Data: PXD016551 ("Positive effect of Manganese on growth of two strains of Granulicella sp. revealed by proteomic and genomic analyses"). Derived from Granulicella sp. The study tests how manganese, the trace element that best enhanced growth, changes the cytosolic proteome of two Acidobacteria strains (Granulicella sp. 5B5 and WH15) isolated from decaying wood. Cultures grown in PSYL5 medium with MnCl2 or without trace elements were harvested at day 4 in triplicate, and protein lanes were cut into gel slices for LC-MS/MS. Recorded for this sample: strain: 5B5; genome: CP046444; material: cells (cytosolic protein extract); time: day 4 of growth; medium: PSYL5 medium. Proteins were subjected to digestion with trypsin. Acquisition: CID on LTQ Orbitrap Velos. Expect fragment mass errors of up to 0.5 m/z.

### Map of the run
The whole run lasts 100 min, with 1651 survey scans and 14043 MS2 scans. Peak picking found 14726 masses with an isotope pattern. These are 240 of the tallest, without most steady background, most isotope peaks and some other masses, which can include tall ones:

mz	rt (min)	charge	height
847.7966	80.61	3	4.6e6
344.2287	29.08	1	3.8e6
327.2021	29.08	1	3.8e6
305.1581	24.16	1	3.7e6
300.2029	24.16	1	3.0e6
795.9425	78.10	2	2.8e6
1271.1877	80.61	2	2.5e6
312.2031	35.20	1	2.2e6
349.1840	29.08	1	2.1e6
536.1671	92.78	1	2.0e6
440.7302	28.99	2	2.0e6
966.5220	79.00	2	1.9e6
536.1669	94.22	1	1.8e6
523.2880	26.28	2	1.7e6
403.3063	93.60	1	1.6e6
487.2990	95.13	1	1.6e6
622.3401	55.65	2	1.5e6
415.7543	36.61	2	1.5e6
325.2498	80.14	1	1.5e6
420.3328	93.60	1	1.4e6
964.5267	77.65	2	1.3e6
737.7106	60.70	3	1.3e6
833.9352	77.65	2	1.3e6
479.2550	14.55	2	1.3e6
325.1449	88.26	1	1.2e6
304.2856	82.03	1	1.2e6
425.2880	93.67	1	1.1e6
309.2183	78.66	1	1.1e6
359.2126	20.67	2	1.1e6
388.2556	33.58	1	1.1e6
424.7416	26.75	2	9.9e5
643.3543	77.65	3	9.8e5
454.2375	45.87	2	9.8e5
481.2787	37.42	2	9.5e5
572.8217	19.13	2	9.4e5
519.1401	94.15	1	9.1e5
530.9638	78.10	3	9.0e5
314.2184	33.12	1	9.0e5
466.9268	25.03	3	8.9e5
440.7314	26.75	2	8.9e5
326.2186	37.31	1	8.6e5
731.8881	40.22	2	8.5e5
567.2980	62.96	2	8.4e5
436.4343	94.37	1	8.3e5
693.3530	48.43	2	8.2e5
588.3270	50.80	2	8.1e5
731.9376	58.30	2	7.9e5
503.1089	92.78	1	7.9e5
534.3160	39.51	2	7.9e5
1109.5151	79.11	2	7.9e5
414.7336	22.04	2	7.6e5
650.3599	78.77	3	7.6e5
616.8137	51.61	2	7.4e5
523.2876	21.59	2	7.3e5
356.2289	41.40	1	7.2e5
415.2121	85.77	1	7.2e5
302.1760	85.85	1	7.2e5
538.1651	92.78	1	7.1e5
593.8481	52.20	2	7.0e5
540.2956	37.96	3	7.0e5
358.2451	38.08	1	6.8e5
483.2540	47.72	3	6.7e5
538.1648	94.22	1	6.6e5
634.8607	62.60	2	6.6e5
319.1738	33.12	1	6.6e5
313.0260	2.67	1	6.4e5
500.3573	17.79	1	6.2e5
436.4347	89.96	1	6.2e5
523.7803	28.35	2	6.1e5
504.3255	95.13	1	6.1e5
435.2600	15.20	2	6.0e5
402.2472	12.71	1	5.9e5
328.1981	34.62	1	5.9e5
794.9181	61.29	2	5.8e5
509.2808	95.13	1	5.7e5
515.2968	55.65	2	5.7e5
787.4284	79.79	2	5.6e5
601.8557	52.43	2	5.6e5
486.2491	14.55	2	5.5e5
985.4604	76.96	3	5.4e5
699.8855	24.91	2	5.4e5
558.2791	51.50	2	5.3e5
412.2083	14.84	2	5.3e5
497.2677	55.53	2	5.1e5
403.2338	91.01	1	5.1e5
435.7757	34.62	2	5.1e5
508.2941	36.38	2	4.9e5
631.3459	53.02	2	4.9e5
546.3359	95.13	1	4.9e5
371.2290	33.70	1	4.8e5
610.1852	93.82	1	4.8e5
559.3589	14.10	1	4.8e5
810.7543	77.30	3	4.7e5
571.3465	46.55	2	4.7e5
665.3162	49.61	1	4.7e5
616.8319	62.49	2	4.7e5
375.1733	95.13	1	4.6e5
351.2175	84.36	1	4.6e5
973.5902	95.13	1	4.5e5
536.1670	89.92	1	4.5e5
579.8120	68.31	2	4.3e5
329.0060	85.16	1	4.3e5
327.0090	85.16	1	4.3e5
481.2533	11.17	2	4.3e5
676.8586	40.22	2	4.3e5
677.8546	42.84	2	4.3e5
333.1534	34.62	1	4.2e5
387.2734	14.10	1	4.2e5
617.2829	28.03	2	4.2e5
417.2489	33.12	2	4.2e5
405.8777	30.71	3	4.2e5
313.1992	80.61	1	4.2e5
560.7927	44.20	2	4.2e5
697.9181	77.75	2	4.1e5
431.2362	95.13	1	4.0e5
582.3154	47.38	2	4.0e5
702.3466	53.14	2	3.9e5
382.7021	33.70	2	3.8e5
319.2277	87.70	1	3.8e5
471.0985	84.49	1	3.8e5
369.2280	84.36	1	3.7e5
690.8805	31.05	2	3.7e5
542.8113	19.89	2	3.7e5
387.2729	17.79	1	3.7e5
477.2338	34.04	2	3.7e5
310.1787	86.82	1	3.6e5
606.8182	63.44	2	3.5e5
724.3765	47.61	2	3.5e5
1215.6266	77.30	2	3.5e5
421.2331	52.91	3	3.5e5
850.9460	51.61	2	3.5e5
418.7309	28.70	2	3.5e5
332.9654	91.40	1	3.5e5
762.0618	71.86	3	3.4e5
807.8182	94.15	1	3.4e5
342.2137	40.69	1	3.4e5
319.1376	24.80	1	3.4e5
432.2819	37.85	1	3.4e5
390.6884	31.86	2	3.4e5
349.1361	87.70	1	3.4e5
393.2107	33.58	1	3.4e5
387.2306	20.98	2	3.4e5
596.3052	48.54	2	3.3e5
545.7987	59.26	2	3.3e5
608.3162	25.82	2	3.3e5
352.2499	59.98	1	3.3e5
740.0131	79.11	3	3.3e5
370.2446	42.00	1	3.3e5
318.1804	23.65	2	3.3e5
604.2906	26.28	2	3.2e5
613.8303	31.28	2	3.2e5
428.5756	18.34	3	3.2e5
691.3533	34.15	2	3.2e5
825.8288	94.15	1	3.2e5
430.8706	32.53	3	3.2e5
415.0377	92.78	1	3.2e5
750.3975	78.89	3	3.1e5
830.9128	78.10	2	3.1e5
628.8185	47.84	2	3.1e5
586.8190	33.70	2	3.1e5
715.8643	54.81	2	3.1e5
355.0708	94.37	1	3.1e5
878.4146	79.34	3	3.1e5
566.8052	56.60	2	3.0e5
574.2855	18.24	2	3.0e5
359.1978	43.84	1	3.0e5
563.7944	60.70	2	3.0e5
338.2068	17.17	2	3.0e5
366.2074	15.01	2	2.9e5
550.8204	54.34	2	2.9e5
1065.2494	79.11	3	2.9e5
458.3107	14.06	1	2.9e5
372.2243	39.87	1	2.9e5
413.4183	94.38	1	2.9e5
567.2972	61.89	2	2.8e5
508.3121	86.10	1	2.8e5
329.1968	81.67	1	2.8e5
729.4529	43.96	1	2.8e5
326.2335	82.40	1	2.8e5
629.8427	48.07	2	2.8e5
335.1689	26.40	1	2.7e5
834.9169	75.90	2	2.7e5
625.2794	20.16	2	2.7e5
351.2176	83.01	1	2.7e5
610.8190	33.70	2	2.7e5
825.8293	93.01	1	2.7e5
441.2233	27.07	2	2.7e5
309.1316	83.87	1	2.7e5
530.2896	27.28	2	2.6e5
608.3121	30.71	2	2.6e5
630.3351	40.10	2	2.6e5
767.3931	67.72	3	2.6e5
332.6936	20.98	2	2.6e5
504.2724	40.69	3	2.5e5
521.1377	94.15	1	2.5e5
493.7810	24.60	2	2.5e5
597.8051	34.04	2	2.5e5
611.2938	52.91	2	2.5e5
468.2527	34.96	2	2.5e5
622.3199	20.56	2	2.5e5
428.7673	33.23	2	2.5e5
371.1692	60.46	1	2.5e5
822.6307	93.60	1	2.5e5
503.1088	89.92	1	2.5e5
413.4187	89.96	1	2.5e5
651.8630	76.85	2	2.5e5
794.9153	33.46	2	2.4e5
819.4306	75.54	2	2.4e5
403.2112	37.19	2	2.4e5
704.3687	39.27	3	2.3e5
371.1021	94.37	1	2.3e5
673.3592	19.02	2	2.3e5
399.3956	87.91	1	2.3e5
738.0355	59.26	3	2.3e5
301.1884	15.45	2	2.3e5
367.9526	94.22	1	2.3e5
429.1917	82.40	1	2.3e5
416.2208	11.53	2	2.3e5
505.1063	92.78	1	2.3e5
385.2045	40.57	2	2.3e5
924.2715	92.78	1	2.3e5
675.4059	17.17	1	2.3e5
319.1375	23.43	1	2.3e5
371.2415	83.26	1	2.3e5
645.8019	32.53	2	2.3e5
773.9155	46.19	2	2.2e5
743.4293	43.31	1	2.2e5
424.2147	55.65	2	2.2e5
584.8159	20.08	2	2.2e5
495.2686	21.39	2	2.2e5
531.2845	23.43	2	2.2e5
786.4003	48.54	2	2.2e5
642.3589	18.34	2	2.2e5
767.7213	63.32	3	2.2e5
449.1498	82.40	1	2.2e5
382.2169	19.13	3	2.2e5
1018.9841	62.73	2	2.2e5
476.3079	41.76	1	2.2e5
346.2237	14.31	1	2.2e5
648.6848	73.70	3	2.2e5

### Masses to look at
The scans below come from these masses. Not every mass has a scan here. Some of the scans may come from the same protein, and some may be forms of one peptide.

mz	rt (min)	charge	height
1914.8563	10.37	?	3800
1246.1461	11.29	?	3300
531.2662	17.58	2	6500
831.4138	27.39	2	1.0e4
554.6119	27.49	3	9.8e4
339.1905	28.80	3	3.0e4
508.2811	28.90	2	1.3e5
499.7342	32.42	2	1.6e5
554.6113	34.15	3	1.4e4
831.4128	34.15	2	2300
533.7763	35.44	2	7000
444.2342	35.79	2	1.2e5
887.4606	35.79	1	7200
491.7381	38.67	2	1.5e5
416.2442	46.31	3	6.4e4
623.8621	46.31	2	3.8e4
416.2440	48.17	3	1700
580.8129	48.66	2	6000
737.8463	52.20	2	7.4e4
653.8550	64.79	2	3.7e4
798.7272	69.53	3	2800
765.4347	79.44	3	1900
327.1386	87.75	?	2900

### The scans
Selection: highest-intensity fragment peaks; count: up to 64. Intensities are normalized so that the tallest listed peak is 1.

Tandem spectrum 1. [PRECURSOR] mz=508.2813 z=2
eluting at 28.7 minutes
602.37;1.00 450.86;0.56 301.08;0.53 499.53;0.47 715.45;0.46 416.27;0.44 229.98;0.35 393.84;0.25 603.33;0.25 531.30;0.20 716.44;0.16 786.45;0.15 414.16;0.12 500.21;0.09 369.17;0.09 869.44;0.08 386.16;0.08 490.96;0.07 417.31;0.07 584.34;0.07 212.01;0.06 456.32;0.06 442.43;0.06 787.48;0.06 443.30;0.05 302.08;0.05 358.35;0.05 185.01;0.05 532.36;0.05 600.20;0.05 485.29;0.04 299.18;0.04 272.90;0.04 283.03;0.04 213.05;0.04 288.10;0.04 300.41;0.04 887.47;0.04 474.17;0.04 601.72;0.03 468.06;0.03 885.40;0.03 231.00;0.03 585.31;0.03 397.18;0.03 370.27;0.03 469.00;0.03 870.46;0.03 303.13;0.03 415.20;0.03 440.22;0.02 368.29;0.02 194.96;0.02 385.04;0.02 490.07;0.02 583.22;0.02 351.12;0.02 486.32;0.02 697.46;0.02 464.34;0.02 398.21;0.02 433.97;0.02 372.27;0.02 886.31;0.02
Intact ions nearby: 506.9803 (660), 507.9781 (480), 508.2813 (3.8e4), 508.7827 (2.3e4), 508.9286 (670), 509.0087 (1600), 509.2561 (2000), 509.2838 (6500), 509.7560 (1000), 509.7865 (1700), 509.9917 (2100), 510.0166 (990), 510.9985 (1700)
Ions assigned: {"212.01": "b2-H2O+", "229.98": "b2+", "283.03": "b3-H2O+", "301.08": "b3+", "386.16": "a4+", "393.84": "y7++", "397.18": "b4-NH3+", "414.16": "b4+", "415.20": "b4+ isotope", "416.27": "y3+", "417.31": "y3+ isotope", "450.86": "y8++", "485.29": "b5+", "486.32": "b5+ isotope", "499.53": "precursor-H2O++", "500.21": "precursor-NH3++", "531.30": "y4+", "532.36": "y4+ isotope", "583.22": "b6-NH3+", "584.34": "y5-H2O+", "600.20": "b6+", "602.37": "y5+", "603.33": "y5+ isotope", "697.46": "y6-H2O+", "715.45": "y6+", "716.44": "y6+ isotope", "786.45": "y7+", "787.48": "y7+ isotope", "869.44": "b8+", "870.46": "b8+ isotope"}
ID: DNAIADLRK
Confidence in the match: high, 99%
Lower-ranked matches: none found
Protein: Nucleoside diphosphate kinase (ndk, A0A7W7ZF25, Granulicella aggregans)

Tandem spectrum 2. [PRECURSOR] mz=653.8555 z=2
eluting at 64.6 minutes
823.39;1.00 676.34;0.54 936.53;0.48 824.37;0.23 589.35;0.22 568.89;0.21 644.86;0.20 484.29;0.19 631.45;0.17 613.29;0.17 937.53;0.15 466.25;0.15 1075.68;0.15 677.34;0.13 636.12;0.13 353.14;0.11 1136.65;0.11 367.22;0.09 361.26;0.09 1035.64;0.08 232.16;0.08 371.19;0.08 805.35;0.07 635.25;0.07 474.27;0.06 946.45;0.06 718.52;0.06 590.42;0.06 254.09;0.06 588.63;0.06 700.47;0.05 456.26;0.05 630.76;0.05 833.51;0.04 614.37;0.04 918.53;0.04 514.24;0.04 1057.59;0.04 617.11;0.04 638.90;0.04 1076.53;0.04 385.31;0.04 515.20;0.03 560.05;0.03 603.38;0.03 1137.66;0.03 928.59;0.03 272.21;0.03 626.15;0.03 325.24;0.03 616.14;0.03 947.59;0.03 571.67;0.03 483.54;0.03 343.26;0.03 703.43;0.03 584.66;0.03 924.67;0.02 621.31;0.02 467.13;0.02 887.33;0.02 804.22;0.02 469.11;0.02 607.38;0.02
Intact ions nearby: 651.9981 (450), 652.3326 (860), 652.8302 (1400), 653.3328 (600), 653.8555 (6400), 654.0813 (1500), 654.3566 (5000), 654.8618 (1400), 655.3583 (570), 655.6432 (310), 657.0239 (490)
Ions assigned: no ion series assigned
ID: unidentified

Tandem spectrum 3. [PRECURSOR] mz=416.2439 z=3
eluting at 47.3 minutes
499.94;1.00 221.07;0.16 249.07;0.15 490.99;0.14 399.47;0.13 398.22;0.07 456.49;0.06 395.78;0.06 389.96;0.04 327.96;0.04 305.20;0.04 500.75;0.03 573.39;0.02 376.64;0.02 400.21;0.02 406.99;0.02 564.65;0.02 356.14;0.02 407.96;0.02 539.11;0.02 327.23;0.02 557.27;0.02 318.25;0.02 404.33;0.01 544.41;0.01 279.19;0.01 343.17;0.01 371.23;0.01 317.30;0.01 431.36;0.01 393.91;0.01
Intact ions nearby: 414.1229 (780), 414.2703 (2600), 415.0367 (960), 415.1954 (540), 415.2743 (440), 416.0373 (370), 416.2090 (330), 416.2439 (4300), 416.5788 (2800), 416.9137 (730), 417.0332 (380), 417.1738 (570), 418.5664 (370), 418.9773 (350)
Ions assigned: {"221.07": "a2+", "249.07": "b2+", "399.47": "y7++", "456.49": "y8++", "490.99": "y9-H2O++", "499.94": "y9++", "573.39": "y10++"}
ID: TFSIIKPDAVR
Confidence in the match: high, 99%
Lower-ranked matches: none found
Protein: Nucleoside diphosphate kinase (ndk, A0A7W7ZF25, Granulicella aggregans)

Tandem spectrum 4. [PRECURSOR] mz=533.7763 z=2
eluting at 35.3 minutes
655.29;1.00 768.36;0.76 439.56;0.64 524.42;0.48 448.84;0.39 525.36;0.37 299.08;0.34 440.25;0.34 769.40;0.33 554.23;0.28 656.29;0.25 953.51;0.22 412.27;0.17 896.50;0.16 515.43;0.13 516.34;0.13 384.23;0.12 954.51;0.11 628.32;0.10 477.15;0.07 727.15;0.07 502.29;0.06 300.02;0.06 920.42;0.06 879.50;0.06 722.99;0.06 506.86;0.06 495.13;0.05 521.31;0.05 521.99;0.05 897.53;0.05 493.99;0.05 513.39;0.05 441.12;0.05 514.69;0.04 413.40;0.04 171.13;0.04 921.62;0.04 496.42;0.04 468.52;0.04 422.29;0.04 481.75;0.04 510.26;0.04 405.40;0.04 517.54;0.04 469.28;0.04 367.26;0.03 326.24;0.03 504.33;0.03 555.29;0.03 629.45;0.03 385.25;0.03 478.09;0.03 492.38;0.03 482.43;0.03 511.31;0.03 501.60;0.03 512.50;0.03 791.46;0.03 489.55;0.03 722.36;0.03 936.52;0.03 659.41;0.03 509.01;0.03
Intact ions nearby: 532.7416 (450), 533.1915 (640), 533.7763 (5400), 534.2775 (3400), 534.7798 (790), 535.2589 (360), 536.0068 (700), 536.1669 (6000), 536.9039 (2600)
Ions assigned: no ion series assigned
ID: unidentified

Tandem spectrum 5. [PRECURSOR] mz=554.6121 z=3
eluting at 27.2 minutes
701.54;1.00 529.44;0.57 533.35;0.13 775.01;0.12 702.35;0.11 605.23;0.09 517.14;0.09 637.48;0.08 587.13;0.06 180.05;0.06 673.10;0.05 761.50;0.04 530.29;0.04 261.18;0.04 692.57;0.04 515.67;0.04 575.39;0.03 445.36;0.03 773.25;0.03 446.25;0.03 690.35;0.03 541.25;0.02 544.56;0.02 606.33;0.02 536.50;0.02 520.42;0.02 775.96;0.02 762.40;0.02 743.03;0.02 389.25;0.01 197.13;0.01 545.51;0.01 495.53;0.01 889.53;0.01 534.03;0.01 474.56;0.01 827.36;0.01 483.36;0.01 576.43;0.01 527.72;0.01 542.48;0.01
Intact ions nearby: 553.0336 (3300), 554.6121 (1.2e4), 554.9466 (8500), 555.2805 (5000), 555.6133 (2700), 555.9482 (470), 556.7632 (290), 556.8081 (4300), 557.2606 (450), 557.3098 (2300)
Ions assigned: {"261.18": "b2+", "445.36": "y8++", "529.44": "y10++", "544.56": "b11++", "575.39": "y5+", "576.43": "y5+ isotope", "605.23": "b6+", "606.33": "b6+ isotope", "673.10": "y13++", "701.54": "y14++", "773.25": "b8+", "775.01": "y15++"}
ID: LM[Oxidation]GATN[Deamidated]PANAEEGTIR
Confidence in the match: fairly high, 90%
Lower-ranked matches: none found
Protein: Nucleoside diphosphate kinase (ndk, A0A7W7ZF25, Granulicella aggregans)

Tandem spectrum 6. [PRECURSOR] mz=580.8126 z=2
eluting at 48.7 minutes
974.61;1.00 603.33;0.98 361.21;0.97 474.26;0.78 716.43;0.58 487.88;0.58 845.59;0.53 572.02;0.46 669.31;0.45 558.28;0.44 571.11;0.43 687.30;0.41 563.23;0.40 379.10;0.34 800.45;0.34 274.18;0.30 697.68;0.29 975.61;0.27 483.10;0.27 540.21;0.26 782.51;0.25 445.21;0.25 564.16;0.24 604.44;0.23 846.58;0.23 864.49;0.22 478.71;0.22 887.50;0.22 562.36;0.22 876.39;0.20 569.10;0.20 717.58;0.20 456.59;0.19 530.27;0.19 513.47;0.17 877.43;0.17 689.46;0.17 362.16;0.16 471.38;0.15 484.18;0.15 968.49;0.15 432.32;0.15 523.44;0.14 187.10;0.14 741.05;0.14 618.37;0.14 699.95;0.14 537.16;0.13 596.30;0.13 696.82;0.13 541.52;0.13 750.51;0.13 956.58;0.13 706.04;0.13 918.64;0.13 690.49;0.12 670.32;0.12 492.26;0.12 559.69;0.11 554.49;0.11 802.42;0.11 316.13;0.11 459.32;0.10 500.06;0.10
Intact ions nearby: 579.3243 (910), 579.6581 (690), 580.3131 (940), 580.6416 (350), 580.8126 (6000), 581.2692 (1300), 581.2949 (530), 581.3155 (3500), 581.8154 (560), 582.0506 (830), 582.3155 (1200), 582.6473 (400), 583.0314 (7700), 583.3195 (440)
Ions assigned: {"187.10": "b2+", "274.18": "y2+", "316.13": "b3+", "361.21": "y3+", "362.16": "y3+ isotope", "445.21": "b4+", "474.26": "y4+", "487.88": "y8++", "540.21": "b5-H2O+", "558.28": "b5+", "572.02": "precursor-H2O++", "603.33": "y5+", "604.44": "y5+ isotope", "669.31": "b6-H2O+", "670.32": "b6-H2O+ isotope", "687.30": "b6+", "716.43": "y6+", "717.58": "y6+ isotope", "800.45": "b7+", "845.59": "y7+", "846.58": "y7+ isotope", "887.50": "b8+", "968.49": "b9-H2O+", "974.61": "y8+", "975.61": "y8+ isotope"}
ID: SVEELELSVR
Confidence in the match: high, 99%
Lower-ranked matches: none found
Protein: DNA-directed RNA polymerase subunit alpha (rpoA, A0A7W7ZA92, Granulicella aggregans)

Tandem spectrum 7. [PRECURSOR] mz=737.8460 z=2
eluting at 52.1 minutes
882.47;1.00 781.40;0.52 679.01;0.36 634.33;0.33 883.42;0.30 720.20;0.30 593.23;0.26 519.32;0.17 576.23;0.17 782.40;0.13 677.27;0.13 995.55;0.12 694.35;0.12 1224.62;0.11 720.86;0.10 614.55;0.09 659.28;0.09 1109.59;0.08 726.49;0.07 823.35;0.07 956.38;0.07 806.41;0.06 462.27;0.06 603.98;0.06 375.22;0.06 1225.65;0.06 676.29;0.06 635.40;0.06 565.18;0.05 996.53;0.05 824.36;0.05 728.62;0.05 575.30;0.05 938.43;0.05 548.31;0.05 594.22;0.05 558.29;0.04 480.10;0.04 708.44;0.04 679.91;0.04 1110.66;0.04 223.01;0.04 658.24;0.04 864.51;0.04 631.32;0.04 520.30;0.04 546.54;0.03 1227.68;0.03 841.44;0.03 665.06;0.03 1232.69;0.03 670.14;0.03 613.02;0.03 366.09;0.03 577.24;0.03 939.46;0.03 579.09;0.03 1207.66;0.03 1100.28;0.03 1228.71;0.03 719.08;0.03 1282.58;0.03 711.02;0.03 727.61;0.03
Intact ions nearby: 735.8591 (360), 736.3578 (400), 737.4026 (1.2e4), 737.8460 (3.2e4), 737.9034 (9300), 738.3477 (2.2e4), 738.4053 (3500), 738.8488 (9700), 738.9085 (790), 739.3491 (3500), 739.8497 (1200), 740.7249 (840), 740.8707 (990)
Ions assigned: {"366.09": "b3+", "375.22": "y3+", "480.10": "b4+", "519.32": "y5+", "520.30": "y5+ isotope", "575.30": "b5-H2O+", "576.23": "b5-NH3+", "577.24": "b5-NH3+ isotope", "593.23": "b5+", "594.22": "b5+ isotope", "634.33": "y6+", "635.40": "y6+ isotope", "676.29": "b6-H2O+", "677.27": "b6-NH3+", "694.35": "b6+", "781.40": "y7+", "782.40": "y7+ isotope", "823.35": "b7-H2O+", "841.44": "b7+", "864.51": "y8-H2O+", "882.47": "y8+", "883.42": "y8+ isotope", "938.43": "b8-H2O+", "956.38": "b8+", "995.55": "y9+", "1109.59": "y10+", "1110.66": "y10+ isotope", "1207.66": "y11-NH3+", "1224.62": "y11+", "1225.65": "y11+ isotope", "1282.58": "b12-H2O+"}
ID: SYDNLTFDGSSIR
Confidence in the match: high, 99%
Lower-ranked matches: none found
Protein: Glutamine synthetase (GRAN_3222, A0A4Q0SYR8, Granulicella sibirica)

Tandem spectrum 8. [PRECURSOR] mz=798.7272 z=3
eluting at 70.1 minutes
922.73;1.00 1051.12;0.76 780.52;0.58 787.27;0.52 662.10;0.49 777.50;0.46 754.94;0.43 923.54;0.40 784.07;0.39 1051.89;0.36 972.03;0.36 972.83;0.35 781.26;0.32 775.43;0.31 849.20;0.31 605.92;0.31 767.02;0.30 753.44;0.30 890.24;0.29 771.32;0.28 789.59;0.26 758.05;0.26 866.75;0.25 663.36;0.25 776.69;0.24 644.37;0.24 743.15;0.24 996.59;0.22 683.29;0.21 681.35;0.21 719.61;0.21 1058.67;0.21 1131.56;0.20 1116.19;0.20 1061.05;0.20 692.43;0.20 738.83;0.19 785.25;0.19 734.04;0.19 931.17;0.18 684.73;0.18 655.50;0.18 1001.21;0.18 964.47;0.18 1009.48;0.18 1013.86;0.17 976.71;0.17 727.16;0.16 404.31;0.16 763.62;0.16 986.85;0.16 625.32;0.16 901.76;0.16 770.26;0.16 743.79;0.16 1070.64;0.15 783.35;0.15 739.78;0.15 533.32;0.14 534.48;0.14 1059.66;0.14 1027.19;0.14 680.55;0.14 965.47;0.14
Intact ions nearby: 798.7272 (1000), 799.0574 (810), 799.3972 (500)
Ions assigned: {"404.31": "y4+", "533.32": "y5+", "662.10": "y6+", "692.43": "y12++", "743.15": "y13++", "753.44": "b13++", "775.43": "y7+", "849.20": "y15++", "866.75": "b15++", "922.73": "y16++", "931.17": "b16++", "972.03": "y17++", "1051.12": "y19++", "1131.56": "y10+"}
ID: YEGTVFLVTHDQDLIEEAGTR picked at isotope +1
Confidence in the match: high, 99%
Lower-ranked matches: none found
Protein: ATPase subunit of ABC transporter with duplicated ATPase domains (HDF16_001223, A0A7W8E254, Granulicella aggregans)

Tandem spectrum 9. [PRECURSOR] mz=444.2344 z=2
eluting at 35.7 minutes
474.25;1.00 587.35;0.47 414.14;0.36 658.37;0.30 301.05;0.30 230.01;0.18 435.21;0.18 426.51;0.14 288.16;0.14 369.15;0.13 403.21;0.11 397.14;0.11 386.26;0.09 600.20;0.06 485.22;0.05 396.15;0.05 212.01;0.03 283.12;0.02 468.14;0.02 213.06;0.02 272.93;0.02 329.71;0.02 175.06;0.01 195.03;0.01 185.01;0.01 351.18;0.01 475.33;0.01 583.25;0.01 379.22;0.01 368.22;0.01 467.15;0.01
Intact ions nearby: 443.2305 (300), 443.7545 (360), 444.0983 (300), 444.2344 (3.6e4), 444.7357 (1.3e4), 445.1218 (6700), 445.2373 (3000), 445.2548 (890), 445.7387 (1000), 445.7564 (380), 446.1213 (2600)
Relative to scan 1, the neutral mass is about 128.09 Da lighter. The peaks in common include scan 1's b2+, b3+, b4+, b5+ and b6+. Shifted by that mass: scan 1's y3+ to 288.16 (y2+ here), y4+ to 403.21 (y3+ here), y5+ to 474.25 (y4+ here), y6+ to 587.35 (y5+ here), y7+ to 658.37 (y6+ here).
Ions assigned: {"175.06": "y1+", "212.01": "b2-H2O+", "230.01": "b2+", "283.12": "b3-H2O+", "288.16": "y2+", "301.05": "b3+", "386.26": "y3-NH3+ or a4+", "396.15": "b4-H2O+", "397.14": "b4-NH3+", "403.21": "y3+", "414.14": "b4+", "435.21": "precursor-H2O++", "468.14": "b5-NH3+", "474.25": "y4+", "475.33": "y4+ isotope", "485.22": "b5+", "587.35": "y5+", "600.20": "b6+", "658.37": "y6+"}
ID: DNAIADLR
Confidence in the match: high, 99%
Lower-ranked matches: none found
Protein: Nucleoside diphosphate kinase (ndk, A0A7W7ZF25, Granulicella aggregans)

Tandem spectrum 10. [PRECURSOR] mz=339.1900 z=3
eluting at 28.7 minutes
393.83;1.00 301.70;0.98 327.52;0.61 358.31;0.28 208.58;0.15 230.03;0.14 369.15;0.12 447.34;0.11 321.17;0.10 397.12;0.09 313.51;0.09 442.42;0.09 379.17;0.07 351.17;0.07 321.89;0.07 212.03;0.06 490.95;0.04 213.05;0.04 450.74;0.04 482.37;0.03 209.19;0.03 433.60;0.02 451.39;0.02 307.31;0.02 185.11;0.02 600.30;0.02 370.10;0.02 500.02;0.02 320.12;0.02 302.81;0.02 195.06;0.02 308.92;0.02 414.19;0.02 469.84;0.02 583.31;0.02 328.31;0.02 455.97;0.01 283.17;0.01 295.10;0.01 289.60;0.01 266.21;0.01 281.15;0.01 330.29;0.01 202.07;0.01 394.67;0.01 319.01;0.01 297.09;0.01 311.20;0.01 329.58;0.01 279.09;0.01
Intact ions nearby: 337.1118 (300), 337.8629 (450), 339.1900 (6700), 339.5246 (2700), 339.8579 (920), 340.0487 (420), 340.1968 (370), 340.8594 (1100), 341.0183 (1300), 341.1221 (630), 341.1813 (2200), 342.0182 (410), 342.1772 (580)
The same neutral mass as scan 1, at another charge and at about the same time. Shared peaks include that scan's b2+, y7++ and y8++.
Ions assigned: {"208.58": "y3++", "212.03": "b2-H2O+", "230.03": "b2+", "301.70": "y5++", "358.31": "y6++", "393.83": "y7++", "450.74": "y8++"}
ID: DNAIADLRK
Confidence in the match: high, 99%
Lower-ranked matches: none found
Protein: Nucleoside diphosphate kinase (ndk, A0A7W7ZF25, Granulicella aggregans)

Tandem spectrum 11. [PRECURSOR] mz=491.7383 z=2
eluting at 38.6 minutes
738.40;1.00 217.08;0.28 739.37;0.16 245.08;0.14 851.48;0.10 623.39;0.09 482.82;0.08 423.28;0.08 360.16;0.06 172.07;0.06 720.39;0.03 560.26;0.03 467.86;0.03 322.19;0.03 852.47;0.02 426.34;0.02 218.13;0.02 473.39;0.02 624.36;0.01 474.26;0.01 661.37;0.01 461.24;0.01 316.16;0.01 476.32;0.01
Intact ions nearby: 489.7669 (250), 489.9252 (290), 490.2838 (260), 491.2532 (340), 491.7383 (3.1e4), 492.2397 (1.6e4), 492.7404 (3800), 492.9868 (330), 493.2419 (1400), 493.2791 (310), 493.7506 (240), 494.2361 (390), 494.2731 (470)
Ions assigned: {"217.08": "a2+", "245.08": "b2+", "322.19": "y2+", "360.16": "b3+", "423.28": "y3+", "476.32": "y4-H2O+", "482.82": "precursor-H2O++", "560.26": "b5+", "623.39": "y5+", "624.36": "y5+ isotope", "661.37": "b6+", "720.39": "y6-H2O+", "738.40": "y6+", "739.37": "y6+ isotope", "851.48": "y7+", "852.47": "y7+ isotope"}
ID: MIDEATFR
Confidence in the match: high, 99%
Lower-ranked matches: none found
Protein: CyaY protein (HDF16_002416, A0A7W8E504, Granulicella aggregans)

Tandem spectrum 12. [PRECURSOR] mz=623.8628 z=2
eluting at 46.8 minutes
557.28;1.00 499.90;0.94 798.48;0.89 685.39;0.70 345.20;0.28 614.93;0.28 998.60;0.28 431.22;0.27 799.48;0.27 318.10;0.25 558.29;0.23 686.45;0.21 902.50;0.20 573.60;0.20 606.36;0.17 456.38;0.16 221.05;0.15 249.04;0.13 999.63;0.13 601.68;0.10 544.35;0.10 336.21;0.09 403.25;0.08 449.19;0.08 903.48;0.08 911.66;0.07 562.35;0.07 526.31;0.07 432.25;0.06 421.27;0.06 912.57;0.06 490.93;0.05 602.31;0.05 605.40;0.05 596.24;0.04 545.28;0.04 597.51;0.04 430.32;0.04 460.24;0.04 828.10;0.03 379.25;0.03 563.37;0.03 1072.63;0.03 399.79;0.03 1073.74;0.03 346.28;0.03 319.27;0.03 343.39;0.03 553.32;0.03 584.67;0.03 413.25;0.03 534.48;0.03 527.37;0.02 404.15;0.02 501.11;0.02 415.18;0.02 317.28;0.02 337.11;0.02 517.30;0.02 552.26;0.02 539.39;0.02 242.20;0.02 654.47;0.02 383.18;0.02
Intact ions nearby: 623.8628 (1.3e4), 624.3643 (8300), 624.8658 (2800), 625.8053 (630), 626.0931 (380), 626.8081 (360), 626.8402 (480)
Same neutral mass as scan 3, in a different charge state. The peaks in common include that scan's b2+, y7++, y8++, y9++ and y10++.
Ions assigned: {"221.05": "a2+", "249.04": "b2+", "318.10": "b3-H2O+", "336.21": "b3+", "343.39": "y6++", "345.20": "y3+", "399.79": "y7++", "421.27": "a4+", "431.22": "b4-H2O+", "449.19": "b4+", "456.38": "y8++", "460.24": "y4+", "499.90": "y9++", "544.35": "b5-H2O+", "545.28": "b5-H2O+ isotope", "557.28": "y5+", "558.29": "y5+ isotope", "562.35": "b5+", "563.37": "b5+ isotope", "573.60": "y10++", "614.93": "precursor-H2O++", "685.39": "y6+", "686.45": "y6+ isotope", "798.48": "y7+", "799.48": "y7+ isotope", "902.50": "b8+", "903.48": "b8+ isotope", "911.66": "y8+", "912.57": "y8+ isotope", "998.60": "y9+", "999.63": "y9+ isotope", "1072.63": "b10+"}
ID: TFSIIKPDAVR
Confidence in the match: high, 99%
Lower-ranked matches: none found
Protein: Nucleoside diphosphate kinase (ndk, A0A7W7ZF25, Granulicella aggregans)

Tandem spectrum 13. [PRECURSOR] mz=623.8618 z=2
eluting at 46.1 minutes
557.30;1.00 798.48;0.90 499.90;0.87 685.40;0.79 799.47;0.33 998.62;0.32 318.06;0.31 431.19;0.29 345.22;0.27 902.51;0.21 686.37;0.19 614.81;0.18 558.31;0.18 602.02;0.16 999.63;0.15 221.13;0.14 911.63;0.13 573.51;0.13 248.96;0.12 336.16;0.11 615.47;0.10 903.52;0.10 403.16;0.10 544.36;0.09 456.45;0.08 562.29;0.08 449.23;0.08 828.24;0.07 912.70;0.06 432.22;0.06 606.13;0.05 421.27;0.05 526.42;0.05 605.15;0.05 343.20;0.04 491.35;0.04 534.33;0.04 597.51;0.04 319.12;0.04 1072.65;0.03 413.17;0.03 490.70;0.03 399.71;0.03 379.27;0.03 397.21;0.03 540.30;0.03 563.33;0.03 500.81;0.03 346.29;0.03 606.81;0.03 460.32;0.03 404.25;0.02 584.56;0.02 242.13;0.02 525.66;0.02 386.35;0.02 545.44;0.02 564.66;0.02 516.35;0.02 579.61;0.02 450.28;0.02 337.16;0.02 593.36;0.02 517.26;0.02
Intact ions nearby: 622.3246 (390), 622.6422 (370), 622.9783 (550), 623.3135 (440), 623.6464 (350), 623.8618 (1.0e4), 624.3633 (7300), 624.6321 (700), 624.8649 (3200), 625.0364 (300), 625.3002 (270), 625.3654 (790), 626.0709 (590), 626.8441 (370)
Same neutral mass as scan 3, in a different charge state. The peaks in common include scan 3's y7++, y8++, y9++ and y10++.
Ions assigned: {"221.13": "a2+", "318.06": "b3-H2O+", "336.16": "b3+", "343.20": "y6++", "345.22": "y3+", "399.71": "y7++", "421.27": "a4+", "431.19": "b4-H2O+", "449.23": "b4+", "450.28": "b4+ isotope", "456.45": "y8++", "460.32": "y4+", "499.90": "y9++", "534.33": "a5+", "540.30": "y5-NH3+", "544.36": "b5-H2O+", "545.44": "b5-H2O+ isotope", "557.30": "y5+", "558.31": "y5+ isotope", "562.29": "b5+", "563.33": "b5+ isotope", "573.51": "y10++", "614.81": "precursor-H2O++", "685.40": "y6+", "686.37": "y6+ isotope", "798.48": "y7+", "799.47": "y7+ isotope", "902.51": "b8+", "903.52": "b8+ isotope", "911.63": "y8+", "912.70": "y8+ isotope", "998.62": "y9+", "999.63": "y9+ isotope", "1072.65": "b10+"}
ID: TFSIIKPDAVR
Confidence in the match: high, 99%
Lower-ranked matches: none found
Protein: Nucleoside diphosphate kinase (ndk, A0A7W7ZF25, Granulicella aggregans)

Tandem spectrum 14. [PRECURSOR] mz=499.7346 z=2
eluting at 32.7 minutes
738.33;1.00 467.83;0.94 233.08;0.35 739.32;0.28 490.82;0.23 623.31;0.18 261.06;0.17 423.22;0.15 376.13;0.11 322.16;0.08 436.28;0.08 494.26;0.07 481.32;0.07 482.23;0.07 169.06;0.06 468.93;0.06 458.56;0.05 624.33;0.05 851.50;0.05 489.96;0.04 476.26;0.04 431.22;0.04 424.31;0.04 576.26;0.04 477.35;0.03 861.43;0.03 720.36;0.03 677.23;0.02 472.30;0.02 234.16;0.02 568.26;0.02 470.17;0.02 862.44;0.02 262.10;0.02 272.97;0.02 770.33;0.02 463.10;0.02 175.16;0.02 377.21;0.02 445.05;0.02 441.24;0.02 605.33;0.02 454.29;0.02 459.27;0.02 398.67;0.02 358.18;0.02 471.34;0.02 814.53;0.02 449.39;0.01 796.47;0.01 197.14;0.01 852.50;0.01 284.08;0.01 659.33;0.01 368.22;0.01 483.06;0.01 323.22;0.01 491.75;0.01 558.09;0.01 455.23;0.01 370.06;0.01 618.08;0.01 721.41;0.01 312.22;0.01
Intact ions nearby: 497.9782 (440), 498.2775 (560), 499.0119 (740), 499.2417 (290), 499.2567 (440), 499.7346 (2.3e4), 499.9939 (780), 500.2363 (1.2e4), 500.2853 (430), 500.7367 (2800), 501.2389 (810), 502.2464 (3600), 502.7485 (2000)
Against scan 11, this peptide measures about 15.99 Da heavier. Shared peaks include that scan's y2+, y3+, y5+, y6+ and y7+. Moved by the same mass: that scan's b2+ to 261.06, b3+ to 376.13, b5+ to 576.26, b6+ to 677.23.
Ions assigned: {"233.08": "a2+", "261.06": "b2+", "322.16": "y2+", "376.13": "b3+", "377.21": "b3+ isotope", "423.22": "y3+", "424.31": "y3+ isotope", "476.26": "y4-H2O+", "490.82": "precursor-H2O++", "494.26": "y4+", "576.26": "b5+", "623.31": "y5+", "624.33": "y5+ isotope", "677.23": "b6+", "720.36": "y6-H2O+", "721.41": "y6-H2O+ isotope", "738.33": "y6+", "739.32": "y6+ isotope", "851.50": "y7+", "852.50": "y7+ isotope"}
ID: M[Oxidation]IDEATFR
Confidence in the match: high, 99%
Lower-ranked matches: none found
Protein: CyaY protein (HDF16_002416, A0A7W8E504, Granulicella aggregans)

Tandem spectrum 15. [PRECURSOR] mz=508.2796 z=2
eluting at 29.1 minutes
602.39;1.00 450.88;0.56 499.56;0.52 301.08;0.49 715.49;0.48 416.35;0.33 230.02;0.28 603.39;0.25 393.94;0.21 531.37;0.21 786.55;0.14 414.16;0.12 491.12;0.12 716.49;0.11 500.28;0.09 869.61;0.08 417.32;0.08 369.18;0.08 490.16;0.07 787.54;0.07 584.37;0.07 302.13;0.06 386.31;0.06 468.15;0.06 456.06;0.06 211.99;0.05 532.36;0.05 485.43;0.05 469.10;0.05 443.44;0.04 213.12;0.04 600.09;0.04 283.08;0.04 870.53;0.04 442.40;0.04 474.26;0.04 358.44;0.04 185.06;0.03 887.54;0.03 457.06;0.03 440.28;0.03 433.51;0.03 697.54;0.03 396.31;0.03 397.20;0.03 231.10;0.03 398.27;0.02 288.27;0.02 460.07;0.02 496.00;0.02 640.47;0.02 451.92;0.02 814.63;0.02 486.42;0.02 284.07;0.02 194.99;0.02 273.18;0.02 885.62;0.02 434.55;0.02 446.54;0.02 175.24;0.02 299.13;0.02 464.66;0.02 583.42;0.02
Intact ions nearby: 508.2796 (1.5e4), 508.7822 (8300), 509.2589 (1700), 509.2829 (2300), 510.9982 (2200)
Same precursor as scan 1 and at about the same time. Shared peaks include that scan's b8+, y3+, y4+, y5+, y6+, y7+, y7++ and y8++.
Ions assigned: {"230.02": "b2+", "273.18": "a3+", "283.08": "b3-H2O+", "301.08": "b3+", "393.94": "y7++", "396.31": "b4-H2O+", "414.16": "b4+", "416.35": "y3+", "417.32": "y3+ isotope", "450.88": "y8++", "468.15": "b5-NH3+", "499.56": "precursor-H2O++", "531.37": "y4+", "532.36": "y4+ isotope", "584.37": "y5-H2O+", "602.39": "y5+", "603.39": "y5+ isotope", "697.54": "y6-H2O+", "715.49": "y6+", "716.49": "y6+ isotope", "786.55": "y7+", "787.54": "y7+ isotope", "869.61": "b8+", "870.53": "b8+ isotope"}
ID: DNAIADLRK
Confidence in the match: high, 99%
Lower-ranked matches: none found
Protein: Nucleoside diphosphate kinase (ndk, A0A7W7ZF25, Granulicella aggregans)

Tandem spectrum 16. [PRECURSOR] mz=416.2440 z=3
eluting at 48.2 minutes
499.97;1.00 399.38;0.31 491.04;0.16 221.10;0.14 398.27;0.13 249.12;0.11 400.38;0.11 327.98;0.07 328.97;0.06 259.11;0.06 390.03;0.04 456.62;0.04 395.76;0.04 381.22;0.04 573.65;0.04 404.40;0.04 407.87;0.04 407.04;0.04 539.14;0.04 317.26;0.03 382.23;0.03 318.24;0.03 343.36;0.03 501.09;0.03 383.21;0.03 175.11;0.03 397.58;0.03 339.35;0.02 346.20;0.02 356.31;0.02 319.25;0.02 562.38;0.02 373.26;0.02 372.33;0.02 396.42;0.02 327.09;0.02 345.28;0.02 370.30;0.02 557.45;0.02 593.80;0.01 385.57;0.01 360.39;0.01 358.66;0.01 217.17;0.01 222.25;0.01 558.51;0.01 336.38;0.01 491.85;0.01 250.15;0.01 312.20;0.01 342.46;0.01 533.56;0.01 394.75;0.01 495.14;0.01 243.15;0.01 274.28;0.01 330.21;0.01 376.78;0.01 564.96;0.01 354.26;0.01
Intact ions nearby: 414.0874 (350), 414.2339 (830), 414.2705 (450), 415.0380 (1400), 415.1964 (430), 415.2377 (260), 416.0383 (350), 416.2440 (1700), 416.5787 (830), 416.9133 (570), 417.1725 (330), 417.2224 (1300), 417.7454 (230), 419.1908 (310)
The same precursor as scan 3. Recurring here: that scan's b2+, y7++ and y9++.
Ions assigned: {"175.11": "y1+", "221.10": "a2+", "249.12": "b2+", "343.36": "y6++", "399.38": "y7++", "491.04": "y9-H2O++", "499.97": "y9++"}
ID: TFSIIKPDAVR
Confidence in the match: high, 99%
Lower-ranked matches: none found
Protein: Nucleoside diphosphate kinase (ndk, A0A7W7ZF25, Granulicella aggregans)

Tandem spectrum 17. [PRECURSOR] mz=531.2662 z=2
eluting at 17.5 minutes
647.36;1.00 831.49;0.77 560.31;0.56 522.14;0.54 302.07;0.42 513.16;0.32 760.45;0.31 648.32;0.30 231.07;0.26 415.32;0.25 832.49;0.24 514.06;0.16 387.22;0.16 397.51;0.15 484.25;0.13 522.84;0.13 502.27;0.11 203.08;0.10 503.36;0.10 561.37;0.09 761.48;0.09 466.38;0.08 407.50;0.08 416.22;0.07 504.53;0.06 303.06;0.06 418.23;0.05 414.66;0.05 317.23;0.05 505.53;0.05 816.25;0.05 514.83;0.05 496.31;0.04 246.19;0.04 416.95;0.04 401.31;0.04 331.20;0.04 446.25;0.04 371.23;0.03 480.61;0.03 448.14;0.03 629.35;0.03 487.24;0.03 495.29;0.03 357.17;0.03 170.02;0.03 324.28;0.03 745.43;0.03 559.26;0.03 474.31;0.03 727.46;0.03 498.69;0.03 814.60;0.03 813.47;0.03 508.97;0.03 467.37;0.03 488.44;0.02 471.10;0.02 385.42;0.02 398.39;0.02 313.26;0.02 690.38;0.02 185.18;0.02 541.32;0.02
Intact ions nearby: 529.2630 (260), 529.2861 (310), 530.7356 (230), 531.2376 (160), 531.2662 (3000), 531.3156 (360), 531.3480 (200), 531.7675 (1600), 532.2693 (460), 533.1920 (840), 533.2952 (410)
Ions assigned: no ion series assigned
ID: no peptide assigned

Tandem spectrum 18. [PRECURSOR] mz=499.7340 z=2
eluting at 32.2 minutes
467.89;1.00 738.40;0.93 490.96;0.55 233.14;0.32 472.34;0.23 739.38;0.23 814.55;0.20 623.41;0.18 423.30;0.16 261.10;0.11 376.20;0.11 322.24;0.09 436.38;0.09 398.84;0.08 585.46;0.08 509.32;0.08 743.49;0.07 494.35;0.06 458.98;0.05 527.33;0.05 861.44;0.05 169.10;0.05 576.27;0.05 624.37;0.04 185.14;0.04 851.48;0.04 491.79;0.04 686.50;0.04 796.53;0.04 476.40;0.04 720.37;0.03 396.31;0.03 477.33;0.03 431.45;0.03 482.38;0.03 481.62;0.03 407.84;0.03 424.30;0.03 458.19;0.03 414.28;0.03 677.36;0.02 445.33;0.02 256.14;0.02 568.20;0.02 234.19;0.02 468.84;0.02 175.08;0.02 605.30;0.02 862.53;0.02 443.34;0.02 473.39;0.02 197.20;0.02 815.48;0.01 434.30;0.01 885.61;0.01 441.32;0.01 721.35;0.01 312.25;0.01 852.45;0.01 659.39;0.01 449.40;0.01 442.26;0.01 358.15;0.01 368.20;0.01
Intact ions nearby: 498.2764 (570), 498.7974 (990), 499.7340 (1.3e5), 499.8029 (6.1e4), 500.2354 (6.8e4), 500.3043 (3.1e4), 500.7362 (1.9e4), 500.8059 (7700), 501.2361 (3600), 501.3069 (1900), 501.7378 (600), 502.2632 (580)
The same precursor as scan 14 and at about the same time. Recurring here: scan 14's b5+, b6+, y2+, y3+, y4+, y5+, y6+ and y7+.
Ions assigned: {"233.14": "a2+", "261.10": "b2+", "322.24": "y2+", "376.20": "b3+", "423.30": "y3+", "424.30": "y3+ isotope", "476.40": "y4-H2O+", "490.96": "precursor-H2O++", "494.35": "y4+", "576.27": "b5+", "623.41": "y5+", "624.37": "y5+ isotope", "677.36": "b6+", "720.37": "y6-H2O+", "738.40": "y6+", "739.38": "y6+ isotope", "851.48": "y7+", "852.45": "y7+ isotope"}
ID: M[Oxidation]IDEATFR
Confidence in the match: high, 99%
Lower-ranked matches: none found
Protein: CyaY protein (HDF16_002416, A0A7W8E504, Granulicella aggregans)

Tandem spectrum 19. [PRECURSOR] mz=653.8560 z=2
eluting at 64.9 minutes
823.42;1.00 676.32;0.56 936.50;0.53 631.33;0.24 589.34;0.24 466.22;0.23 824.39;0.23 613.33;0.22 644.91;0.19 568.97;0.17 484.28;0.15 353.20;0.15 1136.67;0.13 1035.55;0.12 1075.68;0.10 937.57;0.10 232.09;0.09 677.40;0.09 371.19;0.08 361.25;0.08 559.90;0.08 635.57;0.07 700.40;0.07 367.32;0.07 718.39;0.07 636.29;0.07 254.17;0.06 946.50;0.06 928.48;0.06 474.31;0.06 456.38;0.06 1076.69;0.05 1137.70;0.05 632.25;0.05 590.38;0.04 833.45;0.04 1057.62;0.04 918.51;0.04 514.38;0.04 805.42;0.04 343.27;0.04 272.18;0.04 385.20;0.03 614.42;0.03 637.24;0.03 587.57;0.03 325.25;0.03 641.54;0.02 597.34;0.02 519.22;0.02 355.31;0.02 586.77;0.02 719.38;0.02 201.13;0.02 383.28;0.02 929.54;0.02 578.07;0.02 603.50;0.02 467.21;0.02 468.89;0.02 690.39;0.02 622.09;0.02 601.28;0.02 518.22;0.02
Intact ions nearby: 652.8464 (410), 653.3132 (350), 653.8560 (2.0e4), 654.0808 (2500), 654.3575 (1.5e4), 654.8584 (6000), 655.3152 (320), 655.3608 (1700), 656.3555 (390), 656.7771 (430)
Ions assigned: no ion series assigned
ID: no peptide assigned

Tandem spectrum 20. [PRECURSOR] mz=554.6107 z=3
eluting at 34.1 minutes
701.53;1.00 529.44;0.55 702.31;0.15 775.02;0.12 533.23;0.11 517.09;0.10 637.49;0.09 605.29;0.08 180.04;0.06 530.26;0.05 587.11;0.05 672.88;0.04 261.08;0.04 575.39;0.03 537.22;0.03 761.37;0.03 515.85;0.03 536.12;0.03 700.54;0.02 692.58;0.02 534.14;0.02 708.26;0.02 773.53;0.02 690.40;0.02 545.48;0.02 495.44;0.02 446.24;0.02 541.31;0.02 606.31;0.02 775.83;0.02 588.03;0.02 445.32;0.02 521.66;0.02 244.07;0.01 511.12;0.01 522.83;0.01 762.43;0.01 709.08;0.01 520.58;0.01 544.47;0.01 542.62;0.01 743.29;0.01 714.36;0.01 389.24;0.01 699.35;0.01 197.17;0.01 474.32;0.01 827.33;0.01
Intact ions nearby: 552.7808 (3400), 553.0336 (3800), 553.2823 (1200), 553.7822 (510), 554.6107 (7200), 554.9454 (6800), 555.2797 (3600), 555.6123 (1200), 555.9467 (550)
Same precursor as scan 5, but 7 min later. Recurring here: scan 5's b2+, b6+, b8+, y5+, y10++, y13++, y14++ and y15++.
Ions assigned: {"261.08": "b2+", "529.44": "y10++", "575.39": "y5+", "605.29": "b6+", "606.31": "b6+ isotope", "637.49": "y12++ or b13++", "672.88": "y13++", "701.53": "y14++", "773.53": "b8+", "775.02": "y15++"}
ID: LM[Oxidation]GATN[Deamidated]PANAEEGTIR
Confidence in the match: fairly high, 90%
Lower-ranked matches: none found
Protein: Nucleoside diphosphate kinase (ndk, A0A7W7ZF25, Granulicella aggregans)

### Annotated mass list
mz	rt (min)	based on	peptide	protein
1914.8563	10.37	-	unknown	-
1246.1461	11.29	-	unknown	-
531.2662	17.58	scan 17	unknown	-
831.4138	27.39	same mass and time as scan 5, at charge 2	LM[Oxidation]GATN[Deamidated]PANAEEGTIR	ndk
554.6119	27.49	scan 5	LM[Oxidation]GATN[Deamidated]PANAEEGTIR	ndk
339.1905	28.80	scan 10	DNAIADLRK	ndk
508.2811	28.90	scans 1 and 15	DNAIADLRK	ndk
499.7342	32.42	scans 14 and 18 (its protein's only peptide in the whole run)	M[Oxidation]IDEATFR	CyaY protein (A0A7W8E504) (rests on one peptide)
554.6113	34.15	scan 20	LM[Oxidation]GATN[Deamidated]PANAEEGTIR	ndk
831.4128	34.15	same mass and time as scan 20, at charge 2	LM[Oxidation]GATN[Deamidated]PANAEEGTIR	ndk
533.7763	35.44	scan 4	unknown	-
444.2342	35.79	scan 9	DNAIADLR	ndk
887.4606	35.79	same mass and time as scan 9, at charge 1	DNAIADLR	ndk
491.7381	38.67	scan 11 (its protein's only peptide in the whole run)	MIDEATFR	CyaY protein (A0A7W8E504) (rests on one peptide)
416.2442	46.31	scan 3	TFSIIKPDAVR	ndk
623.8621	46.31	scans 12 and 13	TFSIIKPDAVR	ndk
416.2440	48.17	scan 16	TFSIIKPDAVR	ndk
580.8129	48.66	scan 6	SVEELELSVR	rpoA
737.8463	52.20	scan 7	SYDNLTFDGSSIR	Glutamine synthetase (A0A4Q0SYR8)
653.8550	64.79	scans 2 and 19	unknown	-
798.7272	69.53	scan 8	YEGTVFLVTHDQDLIEEAGTR picked at isotope +1	ATPase subunit of ABC transporter with duplicated ATPase domains (A0A7W8E254)
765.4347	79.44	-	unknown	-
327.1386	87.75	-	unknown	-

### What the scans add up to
- Scans 1, 3, 5, 9, 10, 12, 13, 15, 16 and 20: 4 peptides of Nucleoside diphosphate kinase (ndk, A0A7W7ZF25, Granulicella aggregans). These scans cover residues 5-15 and 79-103 of its 138 residues.